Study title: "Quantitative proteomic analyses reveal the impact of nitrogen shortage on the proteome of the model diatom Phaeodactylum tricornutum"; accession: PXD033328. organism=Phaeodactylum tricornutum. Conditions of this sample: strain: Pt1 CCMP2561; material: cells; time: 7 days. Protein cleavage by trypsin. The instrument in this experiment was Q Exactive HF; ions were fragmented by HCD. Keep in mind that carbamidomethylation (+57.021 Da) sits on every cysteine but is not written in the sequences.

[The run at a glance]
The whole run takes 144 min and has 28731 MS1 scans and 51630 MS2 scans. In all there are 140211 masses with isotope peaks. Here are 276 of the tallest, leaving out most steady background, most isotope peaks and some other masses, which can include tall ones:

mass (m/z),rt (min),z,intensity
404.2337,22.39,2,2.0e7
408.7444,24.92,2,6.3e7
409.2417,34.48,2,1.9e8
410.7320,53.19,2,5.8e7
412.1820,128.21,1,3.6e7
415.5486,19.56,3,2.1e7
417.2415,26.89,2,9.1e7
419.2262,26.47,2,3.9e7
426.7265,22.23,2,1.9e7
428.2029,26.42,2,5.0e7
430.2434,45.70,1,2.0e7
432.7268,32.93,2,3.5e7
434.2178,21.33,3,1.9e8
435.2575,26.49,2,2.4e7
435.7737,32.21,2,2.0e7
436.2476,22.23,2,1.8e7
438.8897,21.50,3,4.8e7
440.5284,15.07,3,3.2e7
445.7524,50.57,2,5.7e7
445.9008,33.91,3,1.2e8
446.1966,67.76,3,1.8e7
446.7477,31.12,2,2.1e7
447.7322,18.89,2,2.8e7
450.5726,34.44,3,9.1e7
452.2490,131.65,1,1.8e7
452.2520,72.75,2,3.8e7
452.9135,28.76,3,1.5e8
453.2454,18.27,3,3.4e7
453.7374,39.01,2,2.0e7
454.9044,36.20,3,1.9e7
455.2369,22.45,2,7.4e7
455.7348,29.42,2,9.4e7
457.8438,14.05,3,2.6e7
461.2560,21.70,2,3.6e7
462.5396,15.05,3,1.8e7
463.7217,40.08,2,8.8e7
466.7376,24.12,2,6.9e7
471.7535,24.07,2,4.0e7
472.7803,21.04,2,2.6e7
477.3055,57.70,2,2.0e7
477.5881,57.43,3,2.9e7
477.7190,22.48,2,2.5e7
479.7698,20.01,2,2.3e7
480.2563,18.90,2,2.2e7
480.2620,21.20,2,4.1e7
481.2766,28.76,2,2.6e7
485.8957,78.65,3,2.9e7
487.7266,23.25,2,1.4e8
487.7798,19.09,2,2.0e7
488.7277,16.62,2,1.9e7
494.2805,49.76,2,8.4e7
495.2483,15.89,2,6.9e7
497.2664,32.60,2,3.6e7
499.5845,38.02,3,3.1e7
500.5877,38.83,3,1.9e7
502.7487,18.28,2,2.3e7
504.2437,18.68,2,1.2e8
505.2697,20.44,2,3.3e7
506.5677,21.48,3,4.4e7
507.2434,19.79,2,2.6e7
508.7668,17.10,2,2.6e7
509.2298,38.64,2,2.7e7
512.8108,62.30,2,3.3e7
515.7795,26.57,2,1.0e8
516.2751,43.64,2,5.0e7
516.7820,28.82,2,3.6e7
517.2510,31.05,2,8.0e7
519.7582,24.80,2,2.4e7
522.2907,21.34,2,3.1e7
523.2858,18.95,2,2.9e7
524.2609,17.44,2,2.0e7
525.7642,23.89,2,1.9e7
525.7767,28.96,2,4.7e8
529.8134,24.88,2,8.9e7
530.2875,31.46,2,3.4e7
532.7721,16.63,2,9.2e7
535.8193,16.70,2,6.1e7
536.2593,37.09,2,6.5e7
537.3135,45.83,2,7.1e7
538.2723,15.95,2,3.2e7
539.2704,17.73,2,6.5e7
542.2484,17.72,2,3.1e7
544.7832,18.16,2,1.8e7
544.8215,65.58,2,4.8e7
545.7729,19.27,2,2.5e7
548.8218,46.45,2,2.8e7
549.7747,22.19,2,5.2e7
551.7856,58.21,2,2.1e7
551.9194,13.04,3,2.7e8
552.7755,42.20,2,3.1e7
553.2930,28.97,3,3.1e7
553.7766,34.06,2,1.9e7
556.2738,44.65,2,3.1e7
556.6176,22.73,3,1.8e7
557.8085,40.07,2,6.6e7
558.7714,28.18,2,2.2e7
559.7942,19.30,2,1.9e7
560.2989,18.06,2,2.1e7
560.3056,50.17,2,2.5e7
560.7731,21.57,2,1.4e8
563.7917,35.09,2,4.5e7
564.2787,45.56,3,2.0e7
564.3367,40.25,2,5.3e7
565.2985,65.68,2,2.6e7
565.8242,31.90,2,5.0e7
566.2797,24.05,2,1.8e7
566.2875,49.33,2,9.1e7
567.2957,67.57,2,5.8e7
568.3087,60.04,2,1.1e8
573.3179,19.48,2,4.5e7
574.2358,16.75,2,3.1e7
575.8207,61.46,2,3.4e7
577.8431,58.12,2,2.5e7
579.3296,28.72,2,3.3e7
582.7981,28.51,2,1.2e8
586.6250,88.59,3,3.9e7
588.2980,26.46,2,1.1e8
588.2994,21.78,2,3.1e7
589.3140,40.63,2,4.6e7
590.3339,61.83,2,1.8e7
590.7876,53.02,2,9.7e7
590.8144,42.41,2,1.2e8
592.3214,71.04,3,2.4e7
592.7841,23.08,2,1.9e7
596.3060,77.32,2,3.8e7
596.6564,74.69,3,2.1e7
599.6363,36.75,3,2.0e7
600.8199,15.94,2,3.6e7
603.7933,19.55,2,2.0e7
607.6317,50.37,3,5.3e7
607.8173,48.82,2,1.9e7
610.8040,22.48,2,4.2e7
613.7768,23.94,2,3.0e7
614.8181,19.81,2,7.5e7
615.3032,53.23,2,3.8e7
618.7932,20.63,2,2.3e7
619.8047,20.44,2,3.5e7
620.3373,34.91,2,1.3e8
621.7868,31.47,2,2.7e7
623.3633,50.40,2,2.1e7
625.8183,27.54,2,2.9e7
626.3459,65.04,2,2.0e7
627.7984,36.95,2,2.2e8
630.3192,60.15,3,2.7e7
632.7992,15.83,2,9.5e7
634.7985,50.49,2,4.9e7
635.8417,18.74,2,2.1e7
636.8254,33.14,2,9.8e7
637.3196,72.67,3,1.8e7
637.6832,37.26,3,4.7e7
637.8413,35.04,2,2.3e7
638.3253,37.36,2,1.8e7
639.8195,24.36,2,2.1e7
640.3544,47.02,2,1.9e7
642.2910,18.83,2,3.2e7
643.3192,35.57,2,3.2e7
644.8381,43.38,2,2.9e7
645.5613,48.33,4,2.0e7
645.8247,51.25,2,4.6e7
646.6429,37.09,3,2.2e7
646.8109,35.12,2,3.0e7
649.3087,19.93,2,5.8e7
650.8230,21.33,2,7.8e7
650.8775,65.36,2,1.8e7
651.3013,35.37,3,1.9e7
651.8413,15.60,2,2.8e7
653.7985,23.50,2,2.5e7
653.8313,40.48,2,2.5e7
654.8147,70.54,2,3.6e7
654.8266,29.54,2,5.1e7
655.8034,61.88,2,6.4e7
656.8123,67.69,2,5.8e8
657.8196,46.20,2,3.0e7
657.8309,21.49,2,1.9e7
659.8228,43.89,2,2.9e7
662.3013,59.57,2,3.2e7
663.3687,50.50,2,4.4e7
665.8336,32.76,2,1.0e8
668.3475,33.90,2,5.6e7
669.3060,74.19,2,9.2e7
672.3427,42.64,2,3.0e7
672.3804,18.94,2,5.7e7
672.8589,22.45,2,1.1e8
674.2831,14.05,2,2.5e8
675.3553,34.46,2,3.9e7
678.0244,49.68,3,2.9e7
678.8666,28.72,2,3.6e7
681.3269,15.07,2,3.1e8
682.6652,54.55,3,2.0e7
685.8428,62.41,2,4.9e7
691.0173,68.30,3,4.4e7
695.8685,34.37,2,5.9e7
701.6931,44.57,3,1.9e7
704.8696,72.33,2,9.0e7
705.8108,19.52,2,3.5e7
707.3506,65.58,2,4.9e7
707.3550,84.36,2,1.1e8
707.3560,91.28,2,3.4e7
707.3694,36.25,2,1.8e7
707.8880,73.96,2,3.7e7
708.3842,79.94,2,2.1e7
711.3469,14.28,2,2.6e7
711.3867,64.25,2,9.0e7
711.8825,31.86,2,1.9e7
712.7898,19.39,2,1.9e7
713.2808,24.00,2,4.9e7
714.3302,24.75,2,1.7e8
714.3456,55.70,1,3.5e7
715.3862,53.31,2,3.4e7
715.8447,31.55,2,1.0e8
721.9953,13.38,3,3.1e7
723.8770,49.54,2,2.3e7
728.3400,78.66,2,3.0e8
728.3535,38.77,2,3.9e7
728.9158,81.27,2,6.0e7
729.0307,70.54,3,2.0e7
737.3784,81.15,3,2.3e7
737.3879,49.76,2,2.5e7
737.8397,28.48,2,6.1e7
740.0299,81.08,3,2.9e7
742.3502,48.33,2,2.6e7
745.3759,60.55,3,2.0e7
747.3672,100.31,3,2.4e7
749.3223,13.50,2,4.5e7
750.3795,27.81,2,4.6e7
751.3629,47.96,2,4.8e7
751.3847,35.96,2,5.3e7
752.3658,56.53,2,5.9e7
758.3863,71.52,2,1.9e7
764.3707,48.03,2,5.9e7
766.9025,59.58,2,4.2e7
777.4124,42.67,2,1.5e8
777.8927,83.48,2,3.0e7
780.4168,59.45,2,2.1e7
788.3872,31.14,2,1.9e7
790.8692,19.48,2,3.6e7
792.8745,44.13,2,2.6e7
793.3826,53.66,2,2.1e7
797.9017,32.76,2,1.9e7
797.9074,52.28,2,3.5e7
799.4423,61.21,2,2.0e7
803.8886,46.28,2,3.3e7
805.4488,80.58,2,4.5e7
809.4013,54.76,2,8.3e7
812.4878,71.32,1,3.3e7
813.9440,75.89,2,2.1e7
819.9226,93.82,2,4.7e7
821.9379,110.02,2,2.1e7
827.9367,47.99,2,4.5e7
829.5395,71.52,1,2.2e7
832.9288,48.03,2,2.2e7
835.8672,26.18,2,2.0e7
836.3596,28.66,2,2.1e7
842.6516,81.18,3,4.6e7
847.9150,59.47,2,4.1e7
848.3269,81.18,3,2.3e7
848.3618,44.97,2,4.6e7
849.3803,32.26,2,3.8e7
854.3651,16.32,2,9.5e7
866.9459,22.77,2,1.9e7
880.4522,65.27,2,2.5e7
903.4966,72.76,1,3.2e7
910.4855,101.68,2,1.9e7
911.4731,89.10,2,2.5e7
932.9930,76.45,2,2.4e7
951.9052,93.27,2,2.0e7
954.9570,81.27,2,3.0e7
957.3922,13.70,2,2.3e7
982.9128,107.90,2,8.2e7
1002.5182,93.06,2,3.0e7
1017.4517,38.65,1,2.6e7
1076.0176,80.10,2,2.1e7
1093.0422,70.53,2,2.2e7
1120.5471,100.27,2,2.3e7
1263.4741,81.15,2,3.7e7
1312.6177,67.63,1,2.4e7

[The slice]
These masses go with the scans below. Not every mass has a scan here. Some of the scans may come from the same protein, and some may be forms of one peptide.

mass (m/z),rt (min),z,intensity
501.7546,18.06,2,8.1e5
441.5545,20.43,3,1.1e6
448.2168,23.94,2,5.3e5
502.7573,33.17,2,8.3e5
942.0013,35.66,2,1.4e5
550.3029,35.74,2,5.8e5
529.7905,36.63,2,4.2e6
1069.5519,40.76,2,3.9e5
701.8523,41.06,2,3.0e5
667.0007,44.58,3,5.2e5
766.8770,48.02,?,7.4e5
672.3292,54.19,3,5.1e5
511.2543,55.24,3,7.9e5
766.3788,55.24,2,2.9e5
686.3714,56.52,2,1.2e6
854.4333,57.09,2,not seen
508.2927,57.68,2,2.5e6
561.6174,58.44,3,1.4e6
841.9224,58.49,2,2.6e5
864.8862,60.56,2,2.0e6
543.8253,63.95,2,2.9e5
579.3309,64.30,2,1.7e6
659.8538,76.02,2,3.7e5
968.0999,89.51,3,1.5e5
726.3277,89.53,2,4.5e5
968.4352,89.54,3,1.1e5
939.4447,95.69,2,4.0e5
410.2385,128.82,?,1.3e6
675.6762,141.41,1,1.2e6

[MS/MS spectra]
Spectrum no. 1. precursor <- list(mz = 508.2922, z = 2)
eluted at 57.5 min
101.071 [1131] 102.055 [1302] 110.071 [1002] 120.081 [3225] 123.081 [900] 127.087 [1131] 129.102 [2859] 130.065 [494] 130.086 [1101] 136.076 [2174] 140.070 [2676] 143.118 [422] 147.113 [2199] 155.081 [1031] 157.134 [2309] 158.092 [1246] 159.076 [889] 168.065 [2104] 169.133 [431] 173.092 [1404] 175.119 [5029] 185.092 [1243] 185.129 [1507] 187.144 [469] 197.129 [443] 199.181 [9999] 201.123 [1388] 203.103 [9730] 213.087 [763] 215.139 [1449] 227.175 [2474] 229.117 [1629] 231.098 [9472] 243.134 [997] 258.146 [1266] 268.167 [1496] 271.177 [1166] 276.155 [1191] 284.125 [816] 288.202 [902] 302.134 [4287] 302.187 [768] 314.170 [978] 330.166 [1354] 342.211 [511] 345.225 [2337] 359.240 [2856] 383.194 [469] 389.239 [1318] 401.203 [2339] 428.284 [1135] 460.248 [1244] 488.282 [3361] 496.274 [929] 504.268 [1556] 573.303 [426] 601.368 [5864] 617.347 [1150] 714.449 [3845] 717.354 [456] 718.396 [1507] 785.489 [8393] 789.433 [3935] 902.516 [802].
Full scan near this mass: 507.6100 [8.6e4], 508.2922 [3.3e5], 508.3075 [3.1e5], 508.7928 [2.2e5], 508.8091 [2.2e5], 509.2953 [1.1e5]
ID: TEALIEALR, 99%
Source protein: Uncharacterized protein (PTTT1_LOCUS12779, A0A8J9X1P6)
Marked peaks:
  175.119 y(1)
  288.202 y(2)
  359.240 y(3)
  488.282 y(4)
  601.368 y(5)
  714.449 y(6)
  785.489 y(7)
  231.098 b(2)
  302.134 b(3)
  158.092 y(1)-NH3
  271.177 y(2)-NH3
  342.211 y(3)-NH3
  213.087 b(2)-H2O
  284.125 b(3)-H2O
  203.103 a(2)
  157.134 int. AL-CO
  185.129 int. AL
  215.139 int. IE-CO
  243.134 int. IE
  314.170 int. EAL
  102.055 imm. E
Probably mixed in: LLATLDLEK, 2+, precursor 508.31. Ions: y(1) 147.113, b(2) 227.175, y(2) 276.155, y(3) 389.239, y(4) 504.268, y(5) 617.347, y(6) 718.396, y(7) 789.433, y(8) 902.516

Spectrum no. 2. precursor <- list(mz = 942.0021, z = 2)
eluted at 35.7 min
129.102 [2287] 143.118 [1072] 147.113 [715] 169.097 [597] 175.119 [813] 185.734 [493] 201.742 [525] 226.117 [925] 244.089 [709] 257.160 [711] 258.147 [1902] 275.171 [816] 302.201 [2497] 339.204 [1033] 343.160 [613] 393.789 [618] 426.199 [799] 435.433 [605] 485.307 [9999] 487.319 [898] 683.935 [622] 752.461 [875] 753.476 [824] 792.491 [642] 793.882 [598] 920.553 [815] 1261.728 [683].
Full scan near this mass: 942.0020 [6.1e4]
ID: AVGDATTTGTSPAPAVPLQK isolated at M+1, 90%
Source protein: Uncharacterized protein (PTTT1_LOCUS55347, A0A8J9SYS8)
Marked peaks:
  147.113 y(1)
  275.171 y(2)
  485.307 y(4)
  752.461 y(7)
  920.553 y(9)
  343.160 b(4)
  129.102 y(1)-H2O
  257.160 y(2)-H2O
  258.147 y(2)-NH3
  143.118 a(2)
  169.097 int. PA
  339.204 int. PLQ

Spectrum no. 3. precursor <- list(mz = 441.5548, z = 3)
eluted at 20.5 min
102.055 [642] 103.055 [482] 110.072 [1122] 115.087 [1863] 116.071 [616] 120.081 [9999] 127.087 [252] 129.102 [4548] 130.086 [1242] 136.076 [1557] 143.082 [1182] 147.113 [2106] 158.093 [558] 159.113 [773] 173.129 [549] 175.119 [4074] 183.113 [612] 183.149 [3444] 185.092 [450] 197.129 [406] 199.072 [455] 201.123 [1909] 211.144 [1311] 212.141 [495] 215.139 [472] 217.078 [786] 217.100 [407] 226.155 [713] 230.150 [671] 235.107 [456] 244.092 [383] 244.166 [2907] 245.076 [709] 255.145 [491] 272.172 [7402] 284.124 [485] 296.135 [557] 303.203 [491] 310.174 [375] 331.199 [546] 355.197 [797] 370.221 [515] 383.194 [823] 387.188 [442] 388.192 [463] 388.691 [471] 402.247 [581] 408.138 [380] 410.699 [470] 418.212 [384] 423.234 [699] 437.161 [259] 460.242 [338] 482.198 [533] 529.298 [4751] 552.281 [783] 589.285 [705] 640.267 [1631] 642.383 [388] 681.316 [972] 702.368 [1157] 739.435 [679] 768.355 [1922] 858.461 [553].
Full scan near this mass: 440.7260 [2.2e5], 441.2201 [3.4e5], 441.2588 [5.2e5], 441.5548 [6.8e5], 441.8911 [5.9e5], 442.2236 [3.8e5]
ID: FDETKLEESPK, 99%
Source protein: Uncharacterized protein (PTTT1_LOCUS12779, A0A8J9X1P6)
Marked peaks:
  147.113 y(1)
  244.166 y(2)
  331.199 y(3)
  460.242 y(4)
  589.285 y(5)
  702.368 y(6)
  129.102 y(1)-H2O
  130.086 y(1)-NH3
  226.155 y(2)-H2O
  235.107 a(2)
  102.055 imm. E
  120.081 imm. F

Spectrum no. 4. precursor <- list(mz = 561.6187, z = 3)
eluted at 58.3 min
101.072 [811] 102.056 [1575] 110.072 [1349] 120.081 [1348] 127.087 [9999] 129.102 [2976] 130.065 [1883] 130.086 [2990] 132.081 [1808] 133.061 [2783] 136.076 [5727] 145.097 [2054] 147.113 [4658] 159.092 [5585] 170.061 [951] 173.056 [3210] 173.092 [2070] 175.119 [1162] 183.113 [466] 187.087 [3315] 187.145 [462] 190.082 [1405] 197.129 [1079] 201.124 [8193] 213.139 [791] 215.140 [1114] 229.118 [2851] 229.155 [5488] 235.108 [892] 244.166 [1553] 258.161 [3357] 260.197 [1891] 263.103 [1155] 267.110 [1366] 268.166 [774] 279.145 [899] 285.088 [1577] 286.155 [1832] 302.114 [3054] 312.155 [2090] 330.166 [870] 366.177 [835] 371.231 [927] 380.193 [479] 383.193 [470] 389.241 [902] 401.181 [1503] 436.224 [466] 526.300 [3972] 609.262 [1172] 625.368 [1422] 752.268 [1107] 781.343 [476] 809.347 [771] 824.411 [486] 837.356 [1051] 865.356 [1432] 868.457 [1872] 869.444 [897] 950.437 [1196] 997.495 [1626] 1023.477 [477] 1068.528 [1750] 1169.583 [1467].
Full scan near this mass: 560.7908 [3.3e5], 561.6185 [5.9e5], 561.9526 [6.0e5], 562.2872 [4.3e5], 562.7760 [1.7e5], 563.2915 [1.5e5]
ID: VWDLTAENEVHELK, 99%
Source protein: Uncharacterized protein (PTTT1_LOCUS12779, A0A8J9X1P6)
Marked peaks:
  147.113 y(1)
  260.197 y(2)
  389.241 y(3)
  526.300 y(4)
  625.368 y(5)
  868.457 y(7)
  997.495 y(8)
  1068.528 y(9)
  1169.583 y(10)
  286.155 b(2)
  401.181 b(3)
  129.102 y(1)-H2O
  130.086 y(1)-NH3
  371.231 y(3)-H2O
  258.161 a(2)
  312.155 int. DLT-H2O
  330.166 int. DLT
  366.177 int. EVH
  380.193 int. HEL
  102.056 imm. E
  110.072 imm. H
  159.092 imm. W

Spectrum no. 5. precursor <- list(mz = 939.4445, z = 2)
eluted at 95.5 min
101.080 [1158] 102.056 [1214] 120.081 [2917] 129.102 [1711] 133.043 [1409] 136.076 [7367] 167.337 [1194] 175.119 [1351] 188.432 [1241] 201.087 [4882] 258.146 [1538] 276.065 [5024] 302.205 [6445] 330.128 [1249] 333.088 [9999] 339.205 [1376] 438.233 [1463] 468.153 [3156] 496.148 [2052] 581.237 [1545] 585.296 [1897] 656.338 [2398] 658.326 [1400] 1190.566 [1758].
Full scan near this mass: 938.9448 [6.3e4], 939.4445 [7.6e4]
ID: CDGYILEGAELAFYQK isolated at M+1, 90%
Source protein: 40S ribosomal protein S8 (PTTT1_LOCUS1845, A0A8J9SD94)
Marked peaks:
  438.233 y(3)
  585.296 y(4)
  656.338 y(5)
  276.065 b(2)
  333.088 b(3)
  496.148 b(4)
  129.102 y(1)-H2O
  258.146 y(2)-NH3
  133.043 a(1)
  468.153 a(4)
  201.087 int. AE
  102.056 imm. E
  120.081 imm. F
  136.076 imm. Y

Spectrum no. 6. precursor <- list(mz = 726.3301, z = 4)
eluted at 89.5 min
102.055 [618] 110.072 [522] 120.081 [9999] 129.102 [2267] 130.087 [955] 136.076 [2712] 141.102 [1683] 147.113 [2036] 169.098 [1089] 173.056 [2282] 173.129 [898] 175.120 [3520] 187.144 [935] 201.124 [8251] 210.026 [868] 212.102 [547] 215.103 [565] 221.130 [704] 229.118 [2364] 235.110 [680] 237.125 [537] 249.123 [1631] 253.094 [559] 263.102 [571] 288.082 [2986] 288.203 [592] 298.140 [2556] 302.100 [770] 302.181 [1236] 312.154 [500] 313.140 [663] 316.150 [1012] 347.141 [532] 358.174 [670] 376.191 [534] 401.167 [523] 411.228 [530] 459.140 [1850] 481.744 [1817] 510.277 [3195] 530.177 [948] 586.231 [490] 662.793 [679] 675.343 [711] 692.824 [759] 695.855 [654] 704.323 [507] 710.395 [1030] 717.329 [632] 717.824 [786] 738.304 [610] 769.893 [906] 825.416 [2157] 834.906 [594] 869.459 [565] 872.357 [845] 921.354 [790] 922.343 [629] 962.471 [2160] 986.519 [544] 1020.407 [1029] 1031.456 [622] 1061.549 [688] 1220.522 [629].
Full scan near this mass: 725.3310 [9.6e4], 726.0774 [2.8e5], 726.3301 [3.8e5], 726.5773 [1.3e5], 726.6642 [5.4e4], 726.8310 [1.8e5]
ID: DGDVEDGEIGDDFFTLDVHDSLPTHR isolated at M+1, 90%
Source protein: Uncharacterized protein (PTTT1_LOCUS22972, A0A8J9TCR5)
Marked peaks:
  175.120 y(1)
  510.277 y(4)
  710.395 y(6)
  825.416 y(7)
  962.471 y(8)
  481.744 y(8)++
  1061.549 y(9)
  695.855 y(12)++
  173.056 b(2)
  288.082 b(3)
  298.140 int. DSL-H2O
  302.100 int. EDG
  316.150 int. DSL
  401.167 int. GDVE
  102.055 imm. E
  110.072 imm. H
  120.081 imm. F

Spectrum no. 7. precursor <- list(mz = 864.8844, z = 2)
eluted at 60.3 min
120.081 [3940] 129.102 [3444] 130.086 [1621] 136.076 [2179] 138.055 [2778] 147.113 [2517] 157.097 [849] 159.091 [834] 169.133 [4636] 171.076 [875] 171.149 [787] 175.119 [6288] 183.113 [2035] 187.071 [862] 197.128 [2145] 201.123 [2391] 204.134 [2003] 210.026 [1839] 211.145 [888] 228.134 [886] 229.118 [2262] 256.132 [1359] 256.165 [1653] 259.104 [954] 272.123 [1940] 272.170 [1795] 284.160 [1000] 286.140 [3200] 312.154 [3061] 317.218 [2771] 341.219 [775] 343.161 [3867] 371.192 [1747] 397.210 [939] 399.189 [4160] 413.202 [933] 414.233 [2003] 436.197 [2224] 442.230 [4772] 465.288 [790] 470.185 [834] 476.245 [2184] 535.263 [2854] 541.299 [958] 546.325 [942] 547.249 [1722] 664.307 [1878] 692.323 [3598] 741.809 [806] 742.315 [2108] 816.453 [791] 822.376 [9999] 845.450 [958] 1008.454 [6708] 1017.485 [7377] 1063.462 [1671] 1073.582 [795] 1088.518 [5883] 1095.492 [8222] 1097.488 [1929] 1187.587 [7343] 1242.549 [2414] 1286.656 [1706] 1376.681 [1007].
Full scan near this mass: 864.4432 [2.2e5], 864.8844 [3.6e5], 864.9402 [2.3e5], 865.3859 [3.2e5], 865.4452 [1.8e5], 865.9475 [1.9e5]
ID: LDSGNFSWGTEVCTR, 99%
Source protein: 40S ribosomal protein S8 (PTTT1_LOCUS1845, A0A8J9SD94)
Marked peaks:
  175.119 y(1)
  436.197 y(3)
  535.263 y(4)
  664.307 y(5)
  822.376 y(7)
  1008.454 y(8)
  1095.492 y(9)
  1242.549 y(10)
  229.118 b(2)
  742.315 y(13)-NH3++
  470.185 b(5)-NH3
  201.123 a(2)
  259.104 int. SGN
  120.081 imm. F
  159.091 imm. W

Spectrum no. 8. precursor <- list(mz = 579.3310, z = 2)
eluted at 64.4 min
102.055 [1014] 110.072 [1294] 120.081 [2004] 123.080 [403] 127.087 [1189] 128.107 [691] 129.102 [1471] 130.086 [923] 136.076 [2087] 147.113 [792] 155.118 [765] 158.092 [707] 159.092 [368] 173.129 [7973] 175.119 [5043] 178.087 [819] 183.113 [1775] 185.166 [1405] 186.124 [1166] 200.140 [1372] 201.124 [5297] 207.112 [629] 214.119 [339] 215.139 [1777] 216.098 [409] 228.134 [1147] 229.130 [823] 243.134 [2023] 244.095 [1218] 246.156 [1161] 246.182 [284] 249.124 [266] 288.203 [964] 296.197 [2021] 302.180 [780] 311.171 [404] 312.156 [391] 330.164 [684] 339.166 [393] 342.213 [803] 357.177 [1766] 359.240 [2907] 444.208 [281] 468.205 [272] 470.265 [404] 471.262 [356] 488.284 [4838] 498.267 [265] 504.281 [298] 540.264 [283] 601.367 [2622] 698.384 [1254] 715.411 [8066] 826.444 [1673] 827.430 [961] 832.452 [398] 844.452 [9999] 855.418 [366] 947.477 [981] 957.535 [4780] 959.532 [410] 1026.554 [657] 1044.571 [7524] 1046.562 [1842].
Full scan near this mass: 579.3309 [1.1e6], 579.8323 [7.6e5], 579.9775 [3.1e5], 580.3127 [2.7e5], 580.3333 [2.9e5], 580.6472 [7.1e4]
ID: ISIENIELAR, 99%
Source protein: Proteasome subunit alpha type (PHATR_28202, B5Y3Q6)
Marked peaks:
  175.119 y(1)
  246.156 y(2)
  359.240 y(3)
  488.284 y(4)
  601.367 y(5)
  715.411 y(6)
  844.452 y(7)
  957.535 y(8)
  1044.571 y(9)
  201.124 b(2)
  158.092 y(1)-NH3
  229.130 y(2)-NH3
  342.213 y(3)-NH3
  471.262 y(4)-NH3
  698.384 y(6)-NH3
  826.444 y(7)-H2O
  827.430 y(7)-NH3
  1026.554 y(9)-H2O
  183.113 b(2)-H2O
  296.197 b(3)-H2O
  540.264 b(5)-NH3
  173.129 a(2)
  200.140 int. NI-CO
  215.139 int. IE-CO
  216.098 int. EN-CO
  228.134 int. NI
  243.134 int. IE
  244.095 int. EN
  312.156 int. SIE-H2O
  330.164 int. SIE
  339.166 int. IEN-H2O
  357.177 int. IEN
  444.208 int. SIEN
  470.265 int. IENI
  102.055 imm. E

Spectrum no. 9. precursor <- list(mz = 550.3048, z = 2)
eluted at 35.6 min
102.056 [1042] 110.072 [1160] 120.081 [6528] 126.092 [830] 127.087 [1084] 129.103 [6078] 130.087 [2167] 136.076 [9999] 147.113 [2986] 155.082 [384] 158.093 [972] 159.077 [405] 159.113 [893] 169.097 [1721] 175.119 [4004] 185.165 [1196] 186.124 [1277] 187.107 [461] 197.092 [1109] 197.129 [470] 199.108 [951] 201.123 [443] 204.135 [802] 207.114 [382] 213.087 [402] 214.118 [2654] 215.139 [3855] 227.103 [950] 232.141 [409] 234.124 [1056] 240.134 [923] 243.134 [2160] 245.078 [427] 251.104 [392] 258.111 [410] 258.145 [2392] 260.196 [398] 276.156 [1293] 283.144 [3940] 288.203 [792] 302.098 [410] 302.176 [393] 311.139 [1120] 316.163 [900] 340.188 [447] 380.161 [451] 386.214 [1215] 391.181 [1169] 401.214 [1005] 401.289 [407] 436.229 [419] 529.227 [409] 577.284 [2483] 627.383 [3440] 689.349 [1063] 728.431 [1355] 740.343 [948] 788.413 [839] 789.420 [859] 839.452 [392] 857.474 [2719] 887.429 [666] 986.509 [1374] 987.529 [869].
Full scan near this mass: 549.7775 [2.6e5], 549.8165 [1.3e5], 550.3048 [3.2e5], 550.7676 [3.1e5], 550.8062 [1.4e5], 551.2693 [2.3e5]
ID: IEETPEIIR, 99%
Source protein: Letm1 RBD domain-containing protein (PHATRDRAFT_47193, B7G2T6)
Marked peaks:
  175.119 y(1)
  288.203 y(2)
  401.289 y(3)
  627.383 y(5)
  728.431 y(6)
  857.474 y(7)
  986.509 y(8)
  243.134 b(2)
  158.093 y(1)-NH3
  215.139 a(2)
  340.188 int. PEI
  102.056 imm. E

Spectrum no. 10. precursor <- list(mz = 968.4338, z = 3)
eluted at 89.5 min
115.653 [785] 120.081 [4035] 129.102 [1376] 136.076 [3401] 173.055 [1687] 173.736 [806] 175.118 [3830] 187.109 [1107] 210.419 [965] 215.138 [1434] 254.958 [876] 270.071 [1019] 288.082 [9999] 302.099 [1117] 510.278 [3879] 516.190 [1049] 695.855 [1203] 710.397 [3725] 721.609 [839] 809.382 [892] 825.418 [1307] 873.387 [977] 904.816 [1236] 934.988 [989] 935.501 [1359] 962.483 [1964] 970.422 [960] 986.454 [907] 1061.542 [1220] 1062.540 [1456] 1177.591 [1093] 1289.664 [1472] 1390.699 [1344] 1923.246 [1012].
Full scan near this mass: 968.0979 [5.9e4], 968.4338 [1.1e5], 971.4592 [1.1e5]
ID: DGDVEDGEIGDDFFTLDVHDSLPTHR isolated at M+2, 90%
Source protein: Uncharacterized protein (PTTT1_LOCUS22972, A0A8J9TCR5)
Marked peaks:
  175.118 y(1)
  510.278 y(4)
  710.397 y(6)
  825.418 y(7)
  962.483 y(8)
  1061.542 y(9)
  1289.664 y(11)
  1390.699 y(12)
  695.855 y(12)++
  986.454 y(17)++
  173.055 b(2)
  288.082 b(3)
  516.190 b(5)
  270.071 b(3)-H2O
  215.138 int. TL
  302.099 int. EDG
  120.081 imm. F
  1062.540 y(9) iso1

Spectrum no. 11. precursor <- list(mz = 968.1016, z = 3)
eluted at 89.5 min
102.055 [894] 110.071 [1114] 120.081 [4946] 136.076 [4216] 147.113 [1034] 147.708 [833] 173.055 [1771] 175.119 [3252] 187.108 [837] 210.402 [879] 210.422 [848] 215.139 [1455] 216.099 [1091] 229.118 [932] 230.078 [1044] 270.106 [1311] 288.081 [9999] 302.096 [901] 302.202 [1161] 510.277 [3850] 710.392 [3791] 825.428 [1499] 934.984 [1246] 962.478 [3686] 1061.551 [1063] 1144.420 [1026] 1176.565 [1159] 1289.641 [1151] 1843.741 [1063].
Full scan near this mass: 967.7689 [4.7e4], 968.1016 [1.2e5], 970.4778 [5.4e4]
ID: DGDVEDGEIGDDFFTLDVHDSLPTHR isolated at M+1, 90%
Source protein: Uncharacterized protein (PTTT1_LOCUS22972, A0A8J9TCR5)
Marked peaks:
  175.119 y(1)
  510.277 y(4)
  710.392 y(6)
  825.428 y(7)
  962.478 y(8)
  1061.551 y(9)
  1176.565 y(10)
  1289.641 y(11)
  173.055 b(2)
  288.081 b(3)
  215.139 int. TL
  229.118 int. VE
  302.096 int. EDG
  102.055 imm. E
  110.071 imm. H
  120.081 imm. F

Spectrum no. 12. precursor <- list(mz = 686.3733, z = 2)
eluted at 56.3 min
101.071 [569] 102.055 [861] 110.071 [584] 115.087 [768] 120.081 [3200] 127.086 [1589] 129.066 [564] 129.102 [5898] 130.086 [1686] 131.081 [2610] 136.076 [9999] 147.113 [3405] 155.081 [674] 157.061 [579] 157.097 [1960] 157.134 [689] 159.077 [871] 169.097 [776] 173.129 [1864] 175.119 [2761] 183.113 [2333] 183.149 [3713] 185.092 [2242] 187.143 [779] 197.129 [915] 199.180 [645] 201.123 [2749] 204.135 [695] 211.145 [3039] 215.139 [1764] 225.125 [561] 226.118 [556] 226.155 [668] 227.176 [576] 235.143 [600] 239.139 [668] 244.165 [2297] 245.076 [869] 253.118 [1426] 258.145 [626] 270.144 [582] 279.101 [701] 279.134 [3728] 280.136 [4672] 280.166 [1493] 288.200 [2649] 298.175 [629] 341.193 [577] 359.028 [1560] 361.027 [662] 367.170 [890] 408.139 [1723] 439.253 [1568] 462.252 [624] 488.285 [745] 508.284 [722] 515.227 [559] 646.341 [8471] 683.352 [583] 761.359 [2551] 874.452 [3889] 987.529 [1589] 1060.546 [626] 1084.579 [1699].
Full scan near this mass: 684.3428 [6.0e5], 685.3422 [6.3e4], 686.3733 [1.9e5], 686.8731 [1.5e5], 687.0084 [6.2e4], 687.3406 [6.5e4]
ID: LSSPLLDPSSVEK, 99%
Source protein: Proteasome subunit alpha type (PHATR_28202, B5Y3Q6)
Marked peaks:
  147.113 y(1)
  462.252 y(4)
  646.341 y(6)
  761.359 y(7)
  874.452 y(8)
  987.529 y(9)
  1084.579 y(10)
  201.123 b(2)
  129.102 y(1)-H2O
  130.086 y(1)-NH3
  258.145 y(2)-H2O
  183.113 b(2)-H2O
  270.144 b(3)-H2O
  173.129 a(2)
  280.166 int. SPL-H2O
  298.175 int. SPL
  439.253 int. PLLD
  102.055 imm. E

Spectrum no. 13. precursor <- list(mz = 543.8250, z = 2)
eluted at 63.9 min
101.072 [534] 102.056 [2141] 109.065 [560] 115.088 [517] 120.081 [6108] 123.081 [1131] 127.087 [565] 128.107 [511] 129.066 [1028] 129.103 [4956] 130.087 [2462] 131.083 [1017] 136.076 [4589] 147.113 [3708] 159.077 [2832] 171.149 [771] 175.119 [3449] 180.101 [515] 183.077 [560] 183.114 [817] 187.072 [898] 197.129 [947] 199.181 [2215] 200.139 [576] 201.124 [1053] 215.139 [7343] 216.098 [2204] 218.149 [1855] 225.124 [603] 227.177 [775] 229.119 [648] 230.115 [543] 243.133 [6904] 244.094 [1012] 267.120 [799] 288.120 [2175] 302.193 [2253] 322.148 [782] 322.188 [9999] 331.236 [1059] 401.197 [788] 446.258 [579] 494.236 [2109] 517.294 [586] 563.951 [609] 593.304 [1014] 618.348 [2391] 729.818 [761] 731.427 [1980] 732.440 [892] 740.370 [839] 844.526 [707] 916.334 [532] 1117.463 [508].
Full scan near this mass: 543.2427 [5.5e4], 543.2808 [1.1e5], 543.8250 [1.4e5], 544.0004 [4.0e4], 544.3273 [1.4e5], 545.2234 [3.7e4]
ID: LEILTADLAK, 99%
Source protein: Letm1 RBD domain-containing protein (PHATRDRAFT_47193, B7G2T6)
Marked peaks:
  147.113 y(1)
  218.149 y(2)
  331.236 y(3)
  446.258 y(4)
  517.294 y(5)
  618.348 y(6)
  731.427 y(7)
  844.526 y(8)
  243.133 b(2)
  129.103 y(1)-H2O
  130.087 y(1)-NH3
  200.139 y(2)-H2O
  201.124 y(2)-NH3
  225.124 b(2)-H2O
  215.139 a(2)
  288.120 int. TAD
  102.056 imm. E

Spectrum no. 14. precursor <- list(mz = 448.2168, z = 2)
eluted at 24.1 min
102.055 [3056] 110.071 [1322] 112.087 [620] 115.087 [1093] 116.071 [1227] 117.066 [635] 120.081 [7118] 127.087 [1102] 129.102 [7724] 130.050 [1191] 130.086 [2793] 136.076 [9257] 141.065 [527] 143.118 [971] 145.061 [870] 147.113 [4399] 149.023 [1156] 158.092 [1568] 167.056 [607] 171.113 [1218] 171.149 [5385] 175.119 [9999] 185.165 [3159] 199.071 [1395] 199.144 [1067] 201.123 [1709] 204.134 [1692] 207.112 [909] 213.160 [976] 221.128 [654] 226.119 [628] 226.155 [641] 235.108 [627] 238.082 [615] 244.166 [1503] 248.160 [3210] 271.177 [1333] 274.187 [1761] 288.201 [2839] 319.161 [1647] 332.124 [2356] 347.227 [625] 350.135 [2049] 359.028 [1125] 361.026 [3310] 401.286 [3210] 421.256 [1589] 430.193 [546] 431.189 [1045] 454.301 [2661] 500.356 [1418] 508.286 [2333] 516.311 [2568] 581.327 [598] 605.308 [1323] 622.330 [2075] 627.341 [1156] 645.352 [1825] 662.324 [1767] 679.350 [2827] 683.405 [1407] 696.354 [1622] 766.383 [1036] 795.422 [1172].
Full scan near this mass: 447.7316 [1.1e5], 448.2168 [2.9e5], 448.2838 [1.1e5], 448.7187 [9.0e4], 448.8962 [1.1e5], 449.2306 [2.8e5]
ID: (+42.01)-SSGNSFVR, 99%
Source protein: Uncharacterized protein (PTTT1_LOCUS12779, A0A8J9X1P6)
Marked peaks:
  175.119 y(1)
  274.187 y(2)
  421.256 y(3)
  508.286 y(4)
  622.330 y(5)
  679.350 y(6)
  766.383 y(7)
  130.050 b(1)
  158.092 y(1)-NH3
  605.308 y(5)-NH3
  662.324 y(6)-NH3
  199.071 b(2)-H2O
  102.055 a(1)
  112.087 imm. R-NH3
  120.081 imm. F

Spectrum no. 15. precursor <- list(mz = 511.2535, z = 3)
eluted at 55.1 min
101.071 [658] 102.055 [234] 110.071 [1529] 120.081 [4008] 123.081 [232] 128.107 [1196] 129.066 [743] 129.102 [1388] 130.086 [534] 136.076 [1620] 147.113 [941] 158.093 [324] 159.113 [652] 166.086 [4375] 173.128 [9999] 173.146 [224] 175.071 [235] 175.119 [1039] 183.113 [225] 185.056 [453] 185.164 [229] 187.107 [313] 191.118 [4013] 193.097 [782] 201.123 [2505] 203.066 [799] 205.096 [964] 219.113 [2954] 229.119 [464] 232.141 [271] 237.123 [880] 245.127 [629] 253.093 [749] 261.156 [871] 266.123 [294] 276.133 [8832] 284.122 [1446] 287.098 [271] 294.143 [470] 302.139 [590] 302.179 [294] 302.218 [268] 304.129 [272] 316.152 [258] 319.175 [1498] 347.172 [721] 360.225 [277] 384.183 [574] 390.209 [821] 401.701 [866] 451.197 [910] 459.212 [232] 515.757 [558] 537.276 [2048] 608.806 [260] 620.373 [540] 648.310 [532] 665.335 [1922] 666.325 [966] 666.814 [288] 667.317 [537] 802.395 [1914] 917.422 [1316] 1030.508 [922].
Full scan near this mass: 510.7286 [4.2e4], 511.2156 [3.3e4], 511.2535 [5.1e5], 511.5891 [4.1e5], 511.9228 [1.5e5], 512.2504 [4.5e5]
ID: SLDSVLDHQFASGR, 99%
Source protein: 40S ribosomal protein S8 (PTTT1_LOCUS1845, A0A8J9SD94)
Marked peaks:
  175.119 y(1)
  232.141 y(2)
  319.175 y(3)
  390.209 y(4)
  537.276 y(5)
  665.335 y(6)
  802.395 y(7)
  401.701 y(7)++
  917.422 y(8)
  459.212 y(8)++
  1030.508 y(9)
  515.757 y(9)++
  608.806 y(11)++
  666.325 y(12)++
  201.123 b(2)
  316.152 b(3)
  158.093 y(1)-NH3
  648.310 y(6)-NH3
  183.113 b(2)-H2O
  173.128 a(2)
  159.113 int. SV-CO
  175.071 int. DS-CO
  185.056 int. DS-H2O
  187.107 int. SV
  191.118 int. FA-CO
  203.066 int. DS
  219.113 int. FA
  229.119 int. LD
  253.093 int. DH
  266.123 int. HQ
  276.133 int. QF
  347.172 int. QFA
  101.071 imm. Q
  110.071 imm. H
  120.081 imm. F

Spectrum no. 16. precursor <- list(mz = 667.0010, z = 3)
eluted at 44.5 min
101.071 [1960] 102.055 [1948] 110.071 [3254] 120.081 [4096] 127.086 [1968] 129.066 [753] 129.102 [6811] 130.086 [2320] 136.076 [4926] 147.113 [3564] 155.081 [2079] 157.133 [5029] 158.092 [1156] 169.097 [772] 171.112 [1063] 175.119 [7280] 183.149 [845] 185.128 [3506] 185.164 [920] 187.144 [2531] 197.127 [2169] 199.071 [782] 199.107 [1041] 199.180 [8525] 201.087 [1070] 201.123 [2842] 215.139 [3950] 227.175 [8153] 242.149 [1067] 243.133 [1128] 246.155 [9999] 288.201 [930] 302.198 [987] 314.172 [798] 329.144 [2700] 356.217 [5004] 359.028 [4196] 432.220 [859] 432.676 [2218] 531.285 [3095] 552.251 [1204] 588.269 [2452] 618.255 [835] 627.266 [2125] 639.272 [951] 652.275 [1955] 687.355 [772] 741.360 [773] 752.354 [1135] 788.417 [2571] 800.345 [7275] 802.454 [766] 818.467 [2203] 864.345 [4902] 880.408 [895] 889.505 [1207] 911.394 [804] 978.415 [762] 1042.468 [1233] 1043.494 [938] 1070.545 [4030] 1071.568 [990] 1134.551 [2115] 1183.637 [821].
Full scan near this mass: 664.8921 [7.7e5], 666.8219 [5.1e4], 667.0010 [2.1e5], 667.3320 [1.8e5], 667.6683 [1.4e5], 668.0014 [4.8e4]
ID: IAEVDSHIGAAM(+15.99)SGLVADAR, 90%
Source protein: Proteasome subunit alpha type (PHATR_28202, B5Y3Q6)
Marked peaks:
  175.119 y(1)
  246.155 y(2)
  432.220 y(4)
  531.285 y(5)
  788.417 y(8)
  1134.551 y(12)
  185.128 b(2)
  314.172 b(3)
  752.354 b(7)
  158.092 y(1)-NH3
  1183.637 y(13)-CH4SO
  157.133 a(2)
  242.149 int. IGA
  102.055 imm. E
  110.071 imm. H

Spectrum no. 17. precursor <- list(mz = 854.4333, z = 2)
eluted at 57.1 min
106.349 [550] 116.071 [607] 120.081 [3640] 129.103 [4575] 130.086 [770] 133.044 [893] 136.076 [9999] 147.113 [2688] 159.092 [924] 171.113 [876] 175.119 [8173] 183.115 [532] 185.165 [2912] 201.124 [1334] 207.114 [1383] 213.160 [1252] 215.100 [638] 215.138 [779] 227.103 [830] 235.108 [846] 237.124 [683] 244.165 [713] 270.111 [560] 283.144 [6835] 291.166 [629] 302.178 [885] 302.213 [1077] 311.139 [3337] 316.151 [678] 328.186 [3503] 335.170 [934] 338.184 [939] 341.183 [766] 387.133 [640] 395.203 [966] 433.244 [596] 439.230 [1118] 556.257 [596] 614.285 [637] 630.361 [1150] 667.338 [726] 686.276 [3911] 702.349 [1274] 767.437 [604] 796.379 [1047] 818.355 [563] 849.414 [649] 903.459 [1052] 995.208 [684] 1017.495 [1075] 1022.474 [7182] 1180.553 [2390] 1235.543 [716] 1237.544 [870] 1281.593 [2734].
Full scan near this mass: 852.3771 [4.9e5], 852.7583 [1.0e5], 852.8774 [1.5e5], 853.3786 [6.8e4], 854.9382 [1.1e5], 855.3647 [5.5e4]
ID: VLDVTYNASN(+0.98)NELVR, 75%; alternatively VLDVTYNASNN(+0.98)ELVR, 10%; alternatively VLDVTYN(+0.98)ASNNELVR, 10%
Localization is not certain.
Source protein: 40S ribosomal protein S8 (PTTT1_LOCUS1845, A0A8J9SD94)
Marked peaks under the best match:
  175.119 y(1)
  630.361 y(5)
  903.459 y(8)
  1017.495 y(9)
  1180.553 y(10)
  1281.593 y(11)
  213.160 b(2)
  328.186 b(3)
  796.379 y(14)-NH3++
  185.165 a(2)
  316.151 int. DVT
  136.076 imm. Y

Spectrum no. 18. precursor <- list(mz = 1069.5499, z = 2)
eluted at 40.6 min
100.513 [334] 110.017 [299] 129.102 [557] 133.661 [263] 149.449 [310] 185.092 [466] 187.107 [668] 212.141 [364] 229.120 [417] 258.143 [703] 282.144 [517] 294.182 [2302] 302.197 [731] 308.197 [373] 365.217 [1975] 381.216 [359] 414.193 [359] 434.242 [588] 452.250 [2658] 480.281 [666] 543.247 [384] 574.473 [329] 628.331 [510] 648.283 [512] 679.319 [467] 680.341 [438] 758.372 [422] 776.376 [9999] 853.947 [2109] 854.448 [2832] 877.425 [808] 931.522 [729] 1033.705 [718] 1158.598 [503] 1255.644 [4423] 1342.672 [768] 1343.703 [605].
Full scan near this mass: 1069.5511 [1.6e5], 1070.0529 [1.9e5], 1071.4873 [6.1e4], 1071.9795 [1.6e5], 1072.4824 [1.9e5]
ID: SVASSPPVASPPLATPPSSSSSK, 90%
Source protein: Uncharacterized protein (PTTT1_LOCUS12779, A0A8J9X1P6)
Marked peaks:
  679.319 y(7)
  776.376 y(8)
  877.425 y(9)
  1158.598 y(12)
  1255.644 y(13)
  628.331 y(13)++
  1342.672 y(14)
  853.947 y(18)++
  187.107 b(2)
  258.143 b(3)
  129.102 y(1)-H2O
  758.372 y(8)-H2O
  414.193 b(5)-H2O
  185.092 int. SP
  282.144 int. SPP
  294.182 int. PPV
  308.197 int. PPL
  365.217 int. PPVA
  452.250 int. PPVAS
  480.281 int. PPLAT
  854.448 y(18)++ iso1

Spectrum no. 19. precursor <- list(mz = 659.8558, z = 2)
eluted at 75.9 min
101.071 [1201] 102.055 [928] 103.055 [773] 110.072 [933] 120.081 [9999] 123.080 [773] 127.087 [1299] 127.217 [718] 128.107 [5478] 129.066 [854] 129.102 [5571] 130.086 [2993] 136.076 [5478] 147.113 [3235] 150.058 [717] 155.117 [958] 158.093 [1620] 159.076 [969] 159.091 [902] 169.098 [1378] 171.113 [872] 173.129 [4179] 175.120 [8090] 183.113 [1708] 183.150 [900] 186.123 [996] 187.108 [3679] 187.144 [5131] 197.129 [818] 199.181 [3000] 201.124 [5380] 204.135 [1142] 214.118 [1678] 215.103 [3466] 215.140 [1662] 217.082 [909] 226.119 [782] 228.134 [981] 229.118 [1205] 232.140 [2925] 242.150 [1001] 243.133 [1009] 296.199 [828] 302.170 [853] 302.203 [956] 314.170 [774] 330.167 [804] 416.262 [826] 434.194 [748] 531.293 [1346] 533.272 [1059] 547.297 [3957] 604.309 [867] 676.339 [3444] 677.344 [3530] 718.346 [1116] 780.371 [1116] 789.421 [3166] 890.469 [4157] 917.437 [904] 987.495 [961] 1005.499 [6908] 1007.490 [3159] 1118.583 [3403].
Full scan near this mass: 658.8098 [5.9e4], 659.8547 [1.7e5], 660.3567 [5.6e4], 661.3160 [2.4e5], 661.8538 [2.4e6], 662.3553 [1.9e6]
ID: VTIDTLEWSVR, 99%
Source protein: Uncharacterized protein (PTTT1_LOCUS22972, A0A8J9TCR5)
Marked peaks:
  175.120 y(1)
  547.297 y(4)
  676.339 y(5)
  789.421 y(6)
  890.469 y(7)
  1005.499 y(8)
  1118.583 y(9)
  201.124 b(2)
  158.093 y(1)-NH3
  987.495 y(8)-H2O
  183.113 b(2)-H2O
  296.199 b(3)-H2O
  173.129 a(2)
  330.167 int. TID
  102.055 imm. E
  159.091 imm. W

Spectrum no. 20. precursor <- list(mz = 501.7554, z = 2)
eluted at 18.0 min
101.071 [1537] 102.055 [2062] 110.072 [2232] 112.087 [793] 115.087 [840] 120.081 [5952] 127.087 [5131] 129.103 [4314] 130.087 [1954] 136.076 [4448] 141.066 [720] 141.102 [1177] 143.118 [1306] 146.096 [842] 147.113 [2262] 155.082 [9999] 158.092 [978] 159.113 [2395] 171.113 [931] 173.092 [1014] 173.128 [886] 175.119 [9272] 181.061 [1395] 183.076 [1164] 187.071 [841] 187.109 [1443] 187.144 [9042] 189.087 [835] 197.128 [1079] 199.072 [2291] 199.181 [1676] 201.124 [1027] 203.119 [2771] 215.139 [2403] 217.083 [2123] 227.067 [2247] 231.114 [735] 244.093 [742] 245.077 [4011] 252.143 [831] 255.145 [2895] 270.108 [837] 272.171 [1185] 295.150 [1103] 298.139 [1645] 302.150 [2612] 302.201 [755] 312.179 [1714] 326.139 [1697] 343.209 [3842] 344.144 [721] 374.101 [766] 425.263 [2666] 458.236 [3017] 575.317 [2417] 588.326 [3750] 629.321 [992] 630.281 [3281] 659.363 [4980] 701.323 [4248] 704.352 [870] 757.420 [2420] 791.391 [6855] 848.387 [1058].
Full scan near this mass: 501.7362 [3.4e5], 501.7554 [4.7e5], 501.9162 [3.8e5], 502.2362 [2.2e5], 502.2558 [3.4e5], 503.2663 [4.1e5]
ID: EDVAYLHR, 99%
Source protein: Uncharacterized protein (PTTT1_LOCUS22972, A0A8J9TCR5)
Marked peaks:
  175.119 y(1)
  312.179 y(2)
  425.263 y(3)
  588.326 y(4)
  659.363 y(5)
  245.077 b(2)
  344.144 b(3)
  158.092 y(1)-NH3
  295.150 y(2)-NH3
  227.067 b(2)-H2O
  326.139 b(3)-H2O
  102.055 a(1)
  217.083 a(2)
  110.072 imm. H
  112.087 imm. R-NH3
  136.076 imm. Y

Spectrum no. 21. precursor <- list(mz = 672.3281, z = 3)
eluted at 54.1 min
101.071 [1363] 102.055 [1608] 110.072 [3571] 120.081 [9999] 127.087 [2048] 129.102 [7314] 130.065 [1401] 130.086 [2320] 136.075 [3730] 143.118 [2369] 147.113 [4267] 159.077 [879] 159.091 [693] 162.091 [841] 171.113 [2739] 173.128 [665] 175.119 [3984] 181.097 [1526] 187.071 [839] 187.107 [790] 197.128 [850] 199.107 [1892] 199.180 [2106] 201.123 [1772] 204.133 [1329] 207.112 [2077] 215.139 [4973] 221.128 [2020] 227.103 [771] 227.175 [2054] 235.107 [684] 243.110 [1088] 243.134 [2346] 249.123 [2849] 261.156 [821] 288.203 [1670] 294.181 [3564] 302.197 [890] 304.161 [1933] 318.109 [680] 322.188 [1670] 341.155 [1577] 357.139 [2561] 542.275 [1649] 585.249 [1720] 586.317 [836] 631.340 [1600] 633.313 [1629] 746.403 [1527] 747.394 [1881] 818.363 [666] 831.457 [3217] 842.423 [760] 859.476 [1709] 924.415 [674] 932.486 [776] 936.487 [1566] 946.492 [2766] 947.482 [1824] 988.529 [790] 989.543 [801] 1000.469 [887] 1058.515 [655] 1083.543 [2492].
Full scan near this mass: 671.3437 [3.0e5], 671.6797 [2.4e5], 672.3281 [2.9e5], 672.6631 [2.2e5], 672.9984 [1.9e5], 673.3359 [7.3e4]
ID: FSPGSDVEIHDSIVVEER, 90%
Source protein: Uncharacterized protein (PTTT1_LOCUS22972, A0A8J9TCR5)
Marked peaks:
  175.119 y(1)
  304.161 y(2)
  631.340 y(5)
  831.457 y(7)
  946.492 y(8)
  1083.543 y(9)
  542.275 y(9)++
  235.107 b(2)
  207.112 a(2)
  357.139 int. PGSD
  585.249 int. PGSDVE
  102.055 imm. E
  110.072 imm. H
  120.081 imm. F

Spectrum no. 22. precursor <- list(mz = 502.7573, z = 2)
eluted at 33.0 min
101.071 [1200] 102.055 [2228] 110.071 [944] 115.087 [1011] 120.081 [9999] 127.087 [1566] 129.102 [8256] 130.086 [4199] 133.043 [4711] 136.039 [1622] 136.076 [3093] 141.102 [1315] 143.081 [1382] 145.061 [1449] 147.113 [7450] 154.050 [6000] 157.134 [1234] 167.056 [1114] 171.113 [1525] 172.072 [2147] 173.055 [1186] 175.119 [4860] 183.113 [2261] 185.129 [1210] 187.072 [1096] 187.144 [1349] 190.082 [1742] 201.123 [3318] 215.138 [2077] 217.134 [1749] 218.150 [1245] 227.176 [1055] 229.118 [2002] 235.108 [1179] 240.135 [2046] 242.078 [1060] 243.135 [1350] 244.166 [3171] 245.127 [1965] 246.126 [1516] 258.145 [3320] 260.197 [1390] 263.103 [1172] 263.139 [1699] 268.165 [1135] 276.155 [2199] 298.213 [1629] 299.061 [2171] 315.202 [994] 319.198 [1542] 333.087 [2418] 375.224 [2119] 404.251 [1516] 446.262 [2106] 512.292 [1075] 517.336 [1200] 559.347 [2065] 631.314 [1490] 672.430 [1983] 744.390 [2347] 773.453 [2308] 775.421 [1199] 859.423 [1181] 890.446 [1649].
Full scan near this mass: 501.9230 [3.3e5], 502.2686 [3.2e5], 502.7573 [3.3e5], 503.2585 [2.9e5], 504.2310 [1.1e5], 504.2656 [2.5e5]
ID: DGCILAVEK, 99%
Source protein: Proteasome subunit alpha type (PHATR_28202, B5Y3Q6)
Marked peaks:
  147.113 y(1)
  276.155 y(2)
  375.224 y(3)
  446.262 y(4)
  559.347 y(5)
  672.430 y(6)
  173.055 b(2)
  333.087 b(3)
  129.102 y(1)-H2O
  130.086 y(1)-NH3
  258.145 y(2)-H2O
  145.061 a(2)
  298.213 int. ILA
  102.055 imm. E
  133.043 imm. C(cam)
Probably mixed in: IDEELGSLK, 2+, precursor 502.27. Ions: b(2) 229.118, y(2) 260.197, y(4) 404.251, y(5) 517.336, y(7) 775.421, y(8) 890.446

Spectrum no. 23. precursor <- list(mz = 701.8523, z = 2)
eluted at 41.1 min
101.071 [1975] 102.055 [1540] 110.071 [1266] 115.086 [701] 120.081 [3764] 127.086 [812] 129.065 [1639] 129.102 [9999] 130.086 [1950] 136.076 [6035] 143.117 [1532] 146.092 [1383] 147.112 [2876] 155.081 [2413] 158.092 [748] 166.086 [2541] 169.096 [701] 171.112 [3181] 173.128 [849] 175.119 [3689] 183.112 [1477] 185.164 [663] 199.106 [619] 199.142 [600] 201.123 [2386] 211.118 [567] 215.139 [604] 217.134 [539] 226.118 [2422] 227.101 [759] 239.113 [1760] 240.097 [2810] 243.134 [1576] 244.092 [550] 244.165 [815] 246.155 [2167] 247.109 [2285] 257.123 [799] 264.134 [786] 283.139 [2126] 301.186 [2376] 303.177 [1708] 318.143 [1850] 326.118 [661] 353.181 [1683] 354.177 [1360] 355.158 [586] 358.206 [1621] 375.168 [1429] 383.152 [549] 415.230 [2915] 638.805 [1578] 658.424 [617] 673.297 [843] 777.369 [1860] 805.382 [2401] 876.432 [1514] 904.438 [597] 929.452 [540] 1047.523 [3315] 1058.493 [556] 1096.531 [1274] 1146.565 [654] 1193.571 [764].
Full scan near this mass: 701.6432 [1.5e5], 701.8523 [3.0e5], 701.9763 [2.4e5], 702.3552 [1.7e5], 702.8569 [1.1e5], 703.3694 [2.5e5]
ID: QQIEVGAFDGGPGK, 99%
Source protein: PPPDE domain-containing protein (PHATRDRAFT_9017, B7FQG7)
Marked peaks:
  147.112 y(1)
  301.186 y(3)
  358.206 y(4)
  415.230 y(5)
  805.382 y(9)
  904.438 y(10)
  1146.565 y(12)
  257.123 b(2)
  129.102 y(1)-H2O
  130.086 y(1)-NH3
  239.113 b(2)-H2O
  240.097 b(2)-NH3
  353.181 b(3)-NH3
  101.071 a(1)
  102.055 imm. E
  120.081 imm. F

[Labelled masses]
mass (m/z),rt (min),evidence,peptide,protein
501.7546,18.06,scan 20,EDVAYLHR,Uncharacterized protein (A0A8J9TCR5)
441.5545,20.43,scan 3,FDETKLEESPK,Uncharacterized protein (A0A8J9X1P6)
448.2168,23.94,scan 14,(+42.01)-SSGNSFVR,Uncharacterized protein (A0A8J9X1P6)
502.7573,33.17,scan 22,DGCILAVEK,Proteasome subunit alpha type (B5Y3Q6)
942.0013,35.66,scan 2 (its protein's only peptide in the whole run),AVGDATTTGTSPAPAVPLQK isolated at M+1,Uncharacterized protein (A0A8J9SYS8) (rests on one peptide)
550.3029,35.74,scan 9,IEETPEIIR,Letm1 RBD domain-containing protein (B7G2T6)
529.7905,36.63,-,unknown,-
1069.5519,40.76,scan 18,SVASSPPVASPPLATPPSSSSSK,Uncharacterized protein (A0A8J9X1P6)
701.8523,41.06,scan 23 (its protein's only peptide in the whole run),QQIEVGAFDGGPGK,PPPDE domain-containing protein (B7FQG7) (rests on one peptide)
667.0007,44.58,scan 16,IAEVDSHIGAAM(+15.99)SGLVADAR,Proteasome subunit alpha type (B5Y3Q6)
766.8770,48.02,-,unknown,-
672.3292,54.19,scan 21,FSPGSDVEIHDSIVVEER,Uncharacterized protein (A0A8J9TCR5)
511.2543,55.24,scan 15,SLDSVLDHQFASGR,40S ribosomal protein S8 (A0A8J9SD94)
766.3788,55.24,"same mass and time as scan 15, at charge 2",SLDSVLDHQFASGR,40S ribosomal protein S8 (A0A8J9SD94)
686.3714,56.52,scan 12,LSSPLLDPSSVEK,Proteasome subunit alpha type (B5Y3Q6)
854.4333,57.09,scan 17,VLDVTYNASN(+0.98)NELVR (site uncertain),40S ribosomal protein S8 (A0A8J9SD94)
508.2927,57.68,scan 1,TEALIEALR,Uncharacterized protein (A0A8J9X1P6)
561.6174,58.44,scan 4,VWDLTAENEVHELK,Uncharacterized protein (A0A8J9X1P6)
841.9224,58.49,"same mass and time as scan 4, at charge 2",VWDLTAENEVHELK,Uncharacterized protein (A0A8J9X1P6)
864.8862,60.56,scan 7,LDSGNFSWGTEVCTR,40S ribosomal protein S8 (A0A8J9SD94)
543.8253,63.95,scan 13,LEILTADLAK,Letm1 RBD domain-containing protein (B7G2T6)
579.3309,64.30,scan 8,ISIENIELAR,Proteasome subunit alpha type (B5Y3Q6)
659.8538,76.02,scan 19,VTIDTLEWSVR,Uncharacterized protein (A0A8J9TCR5)
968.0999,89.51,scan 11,DGDVEDGEIGDDFFTLDVHDSLPTHR isolated at M+1,Uncharacterized protein (A0A8J9TCR5)
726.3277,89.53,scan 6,DGDVEDGEIGDDFFTLDVHDSLPTHR isolated at M+1,Uncharacterized protein (A0A8J9TCR5)
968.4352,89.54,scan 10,DGDVEDGEIGDDFFTLDVHDSLPTHR isolated at M+2,Uncharacterized protein (A0A8J9TCR5)
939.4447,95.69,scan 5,CDGYILEGAELAFYQK isolated at M+1,40S ribosomal protein S8 (A0A8J9SD94)
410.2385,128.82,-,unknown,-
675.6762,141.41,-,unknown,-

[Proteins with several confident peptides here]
- Scans 1, 3, 4, 14 and 18: 5 peptides of Uncharacterized protein (PTTT1_LOCUS12779, A0A8J9X1P6). These scans cover residues 2-9, 15-25, 65-87, 185-193 and 247-260 of its 306 residues.
- Scans 5, 7, 15 and 17: 4 peptides of 40S ribosomal protein S8 (PTTT1_LOCUS1845, A0A8J9SD94). These scans cover residues 60-74, 78-92, 157-170 and 185-200 of its 205 residues.
- Scans 6, 10, 11, 19, 20 and 21: 4 peptides of Uncharacterized protein (PTTT1_LOCUS22972, A0A8J9TCR5). These scans cover residues 90-107, 133-158, 274-284 and 348-355 of its 452 residues.
- Scans 8, 12, 16 and 22: 4 peptides of Proteasome subunit alpha type (PHATR_28202, B5Y3Q6). These scans cover residues 44-52, 54-86 and 213-222 of its 245 residues.
- Scans 9 and 13: 2 peptides of Letm1 RBD domain-containing protein (PHATRDRAFT_47193, B7G2T6). These scans cover residues 370-378 and 383-392 of its 709 residues.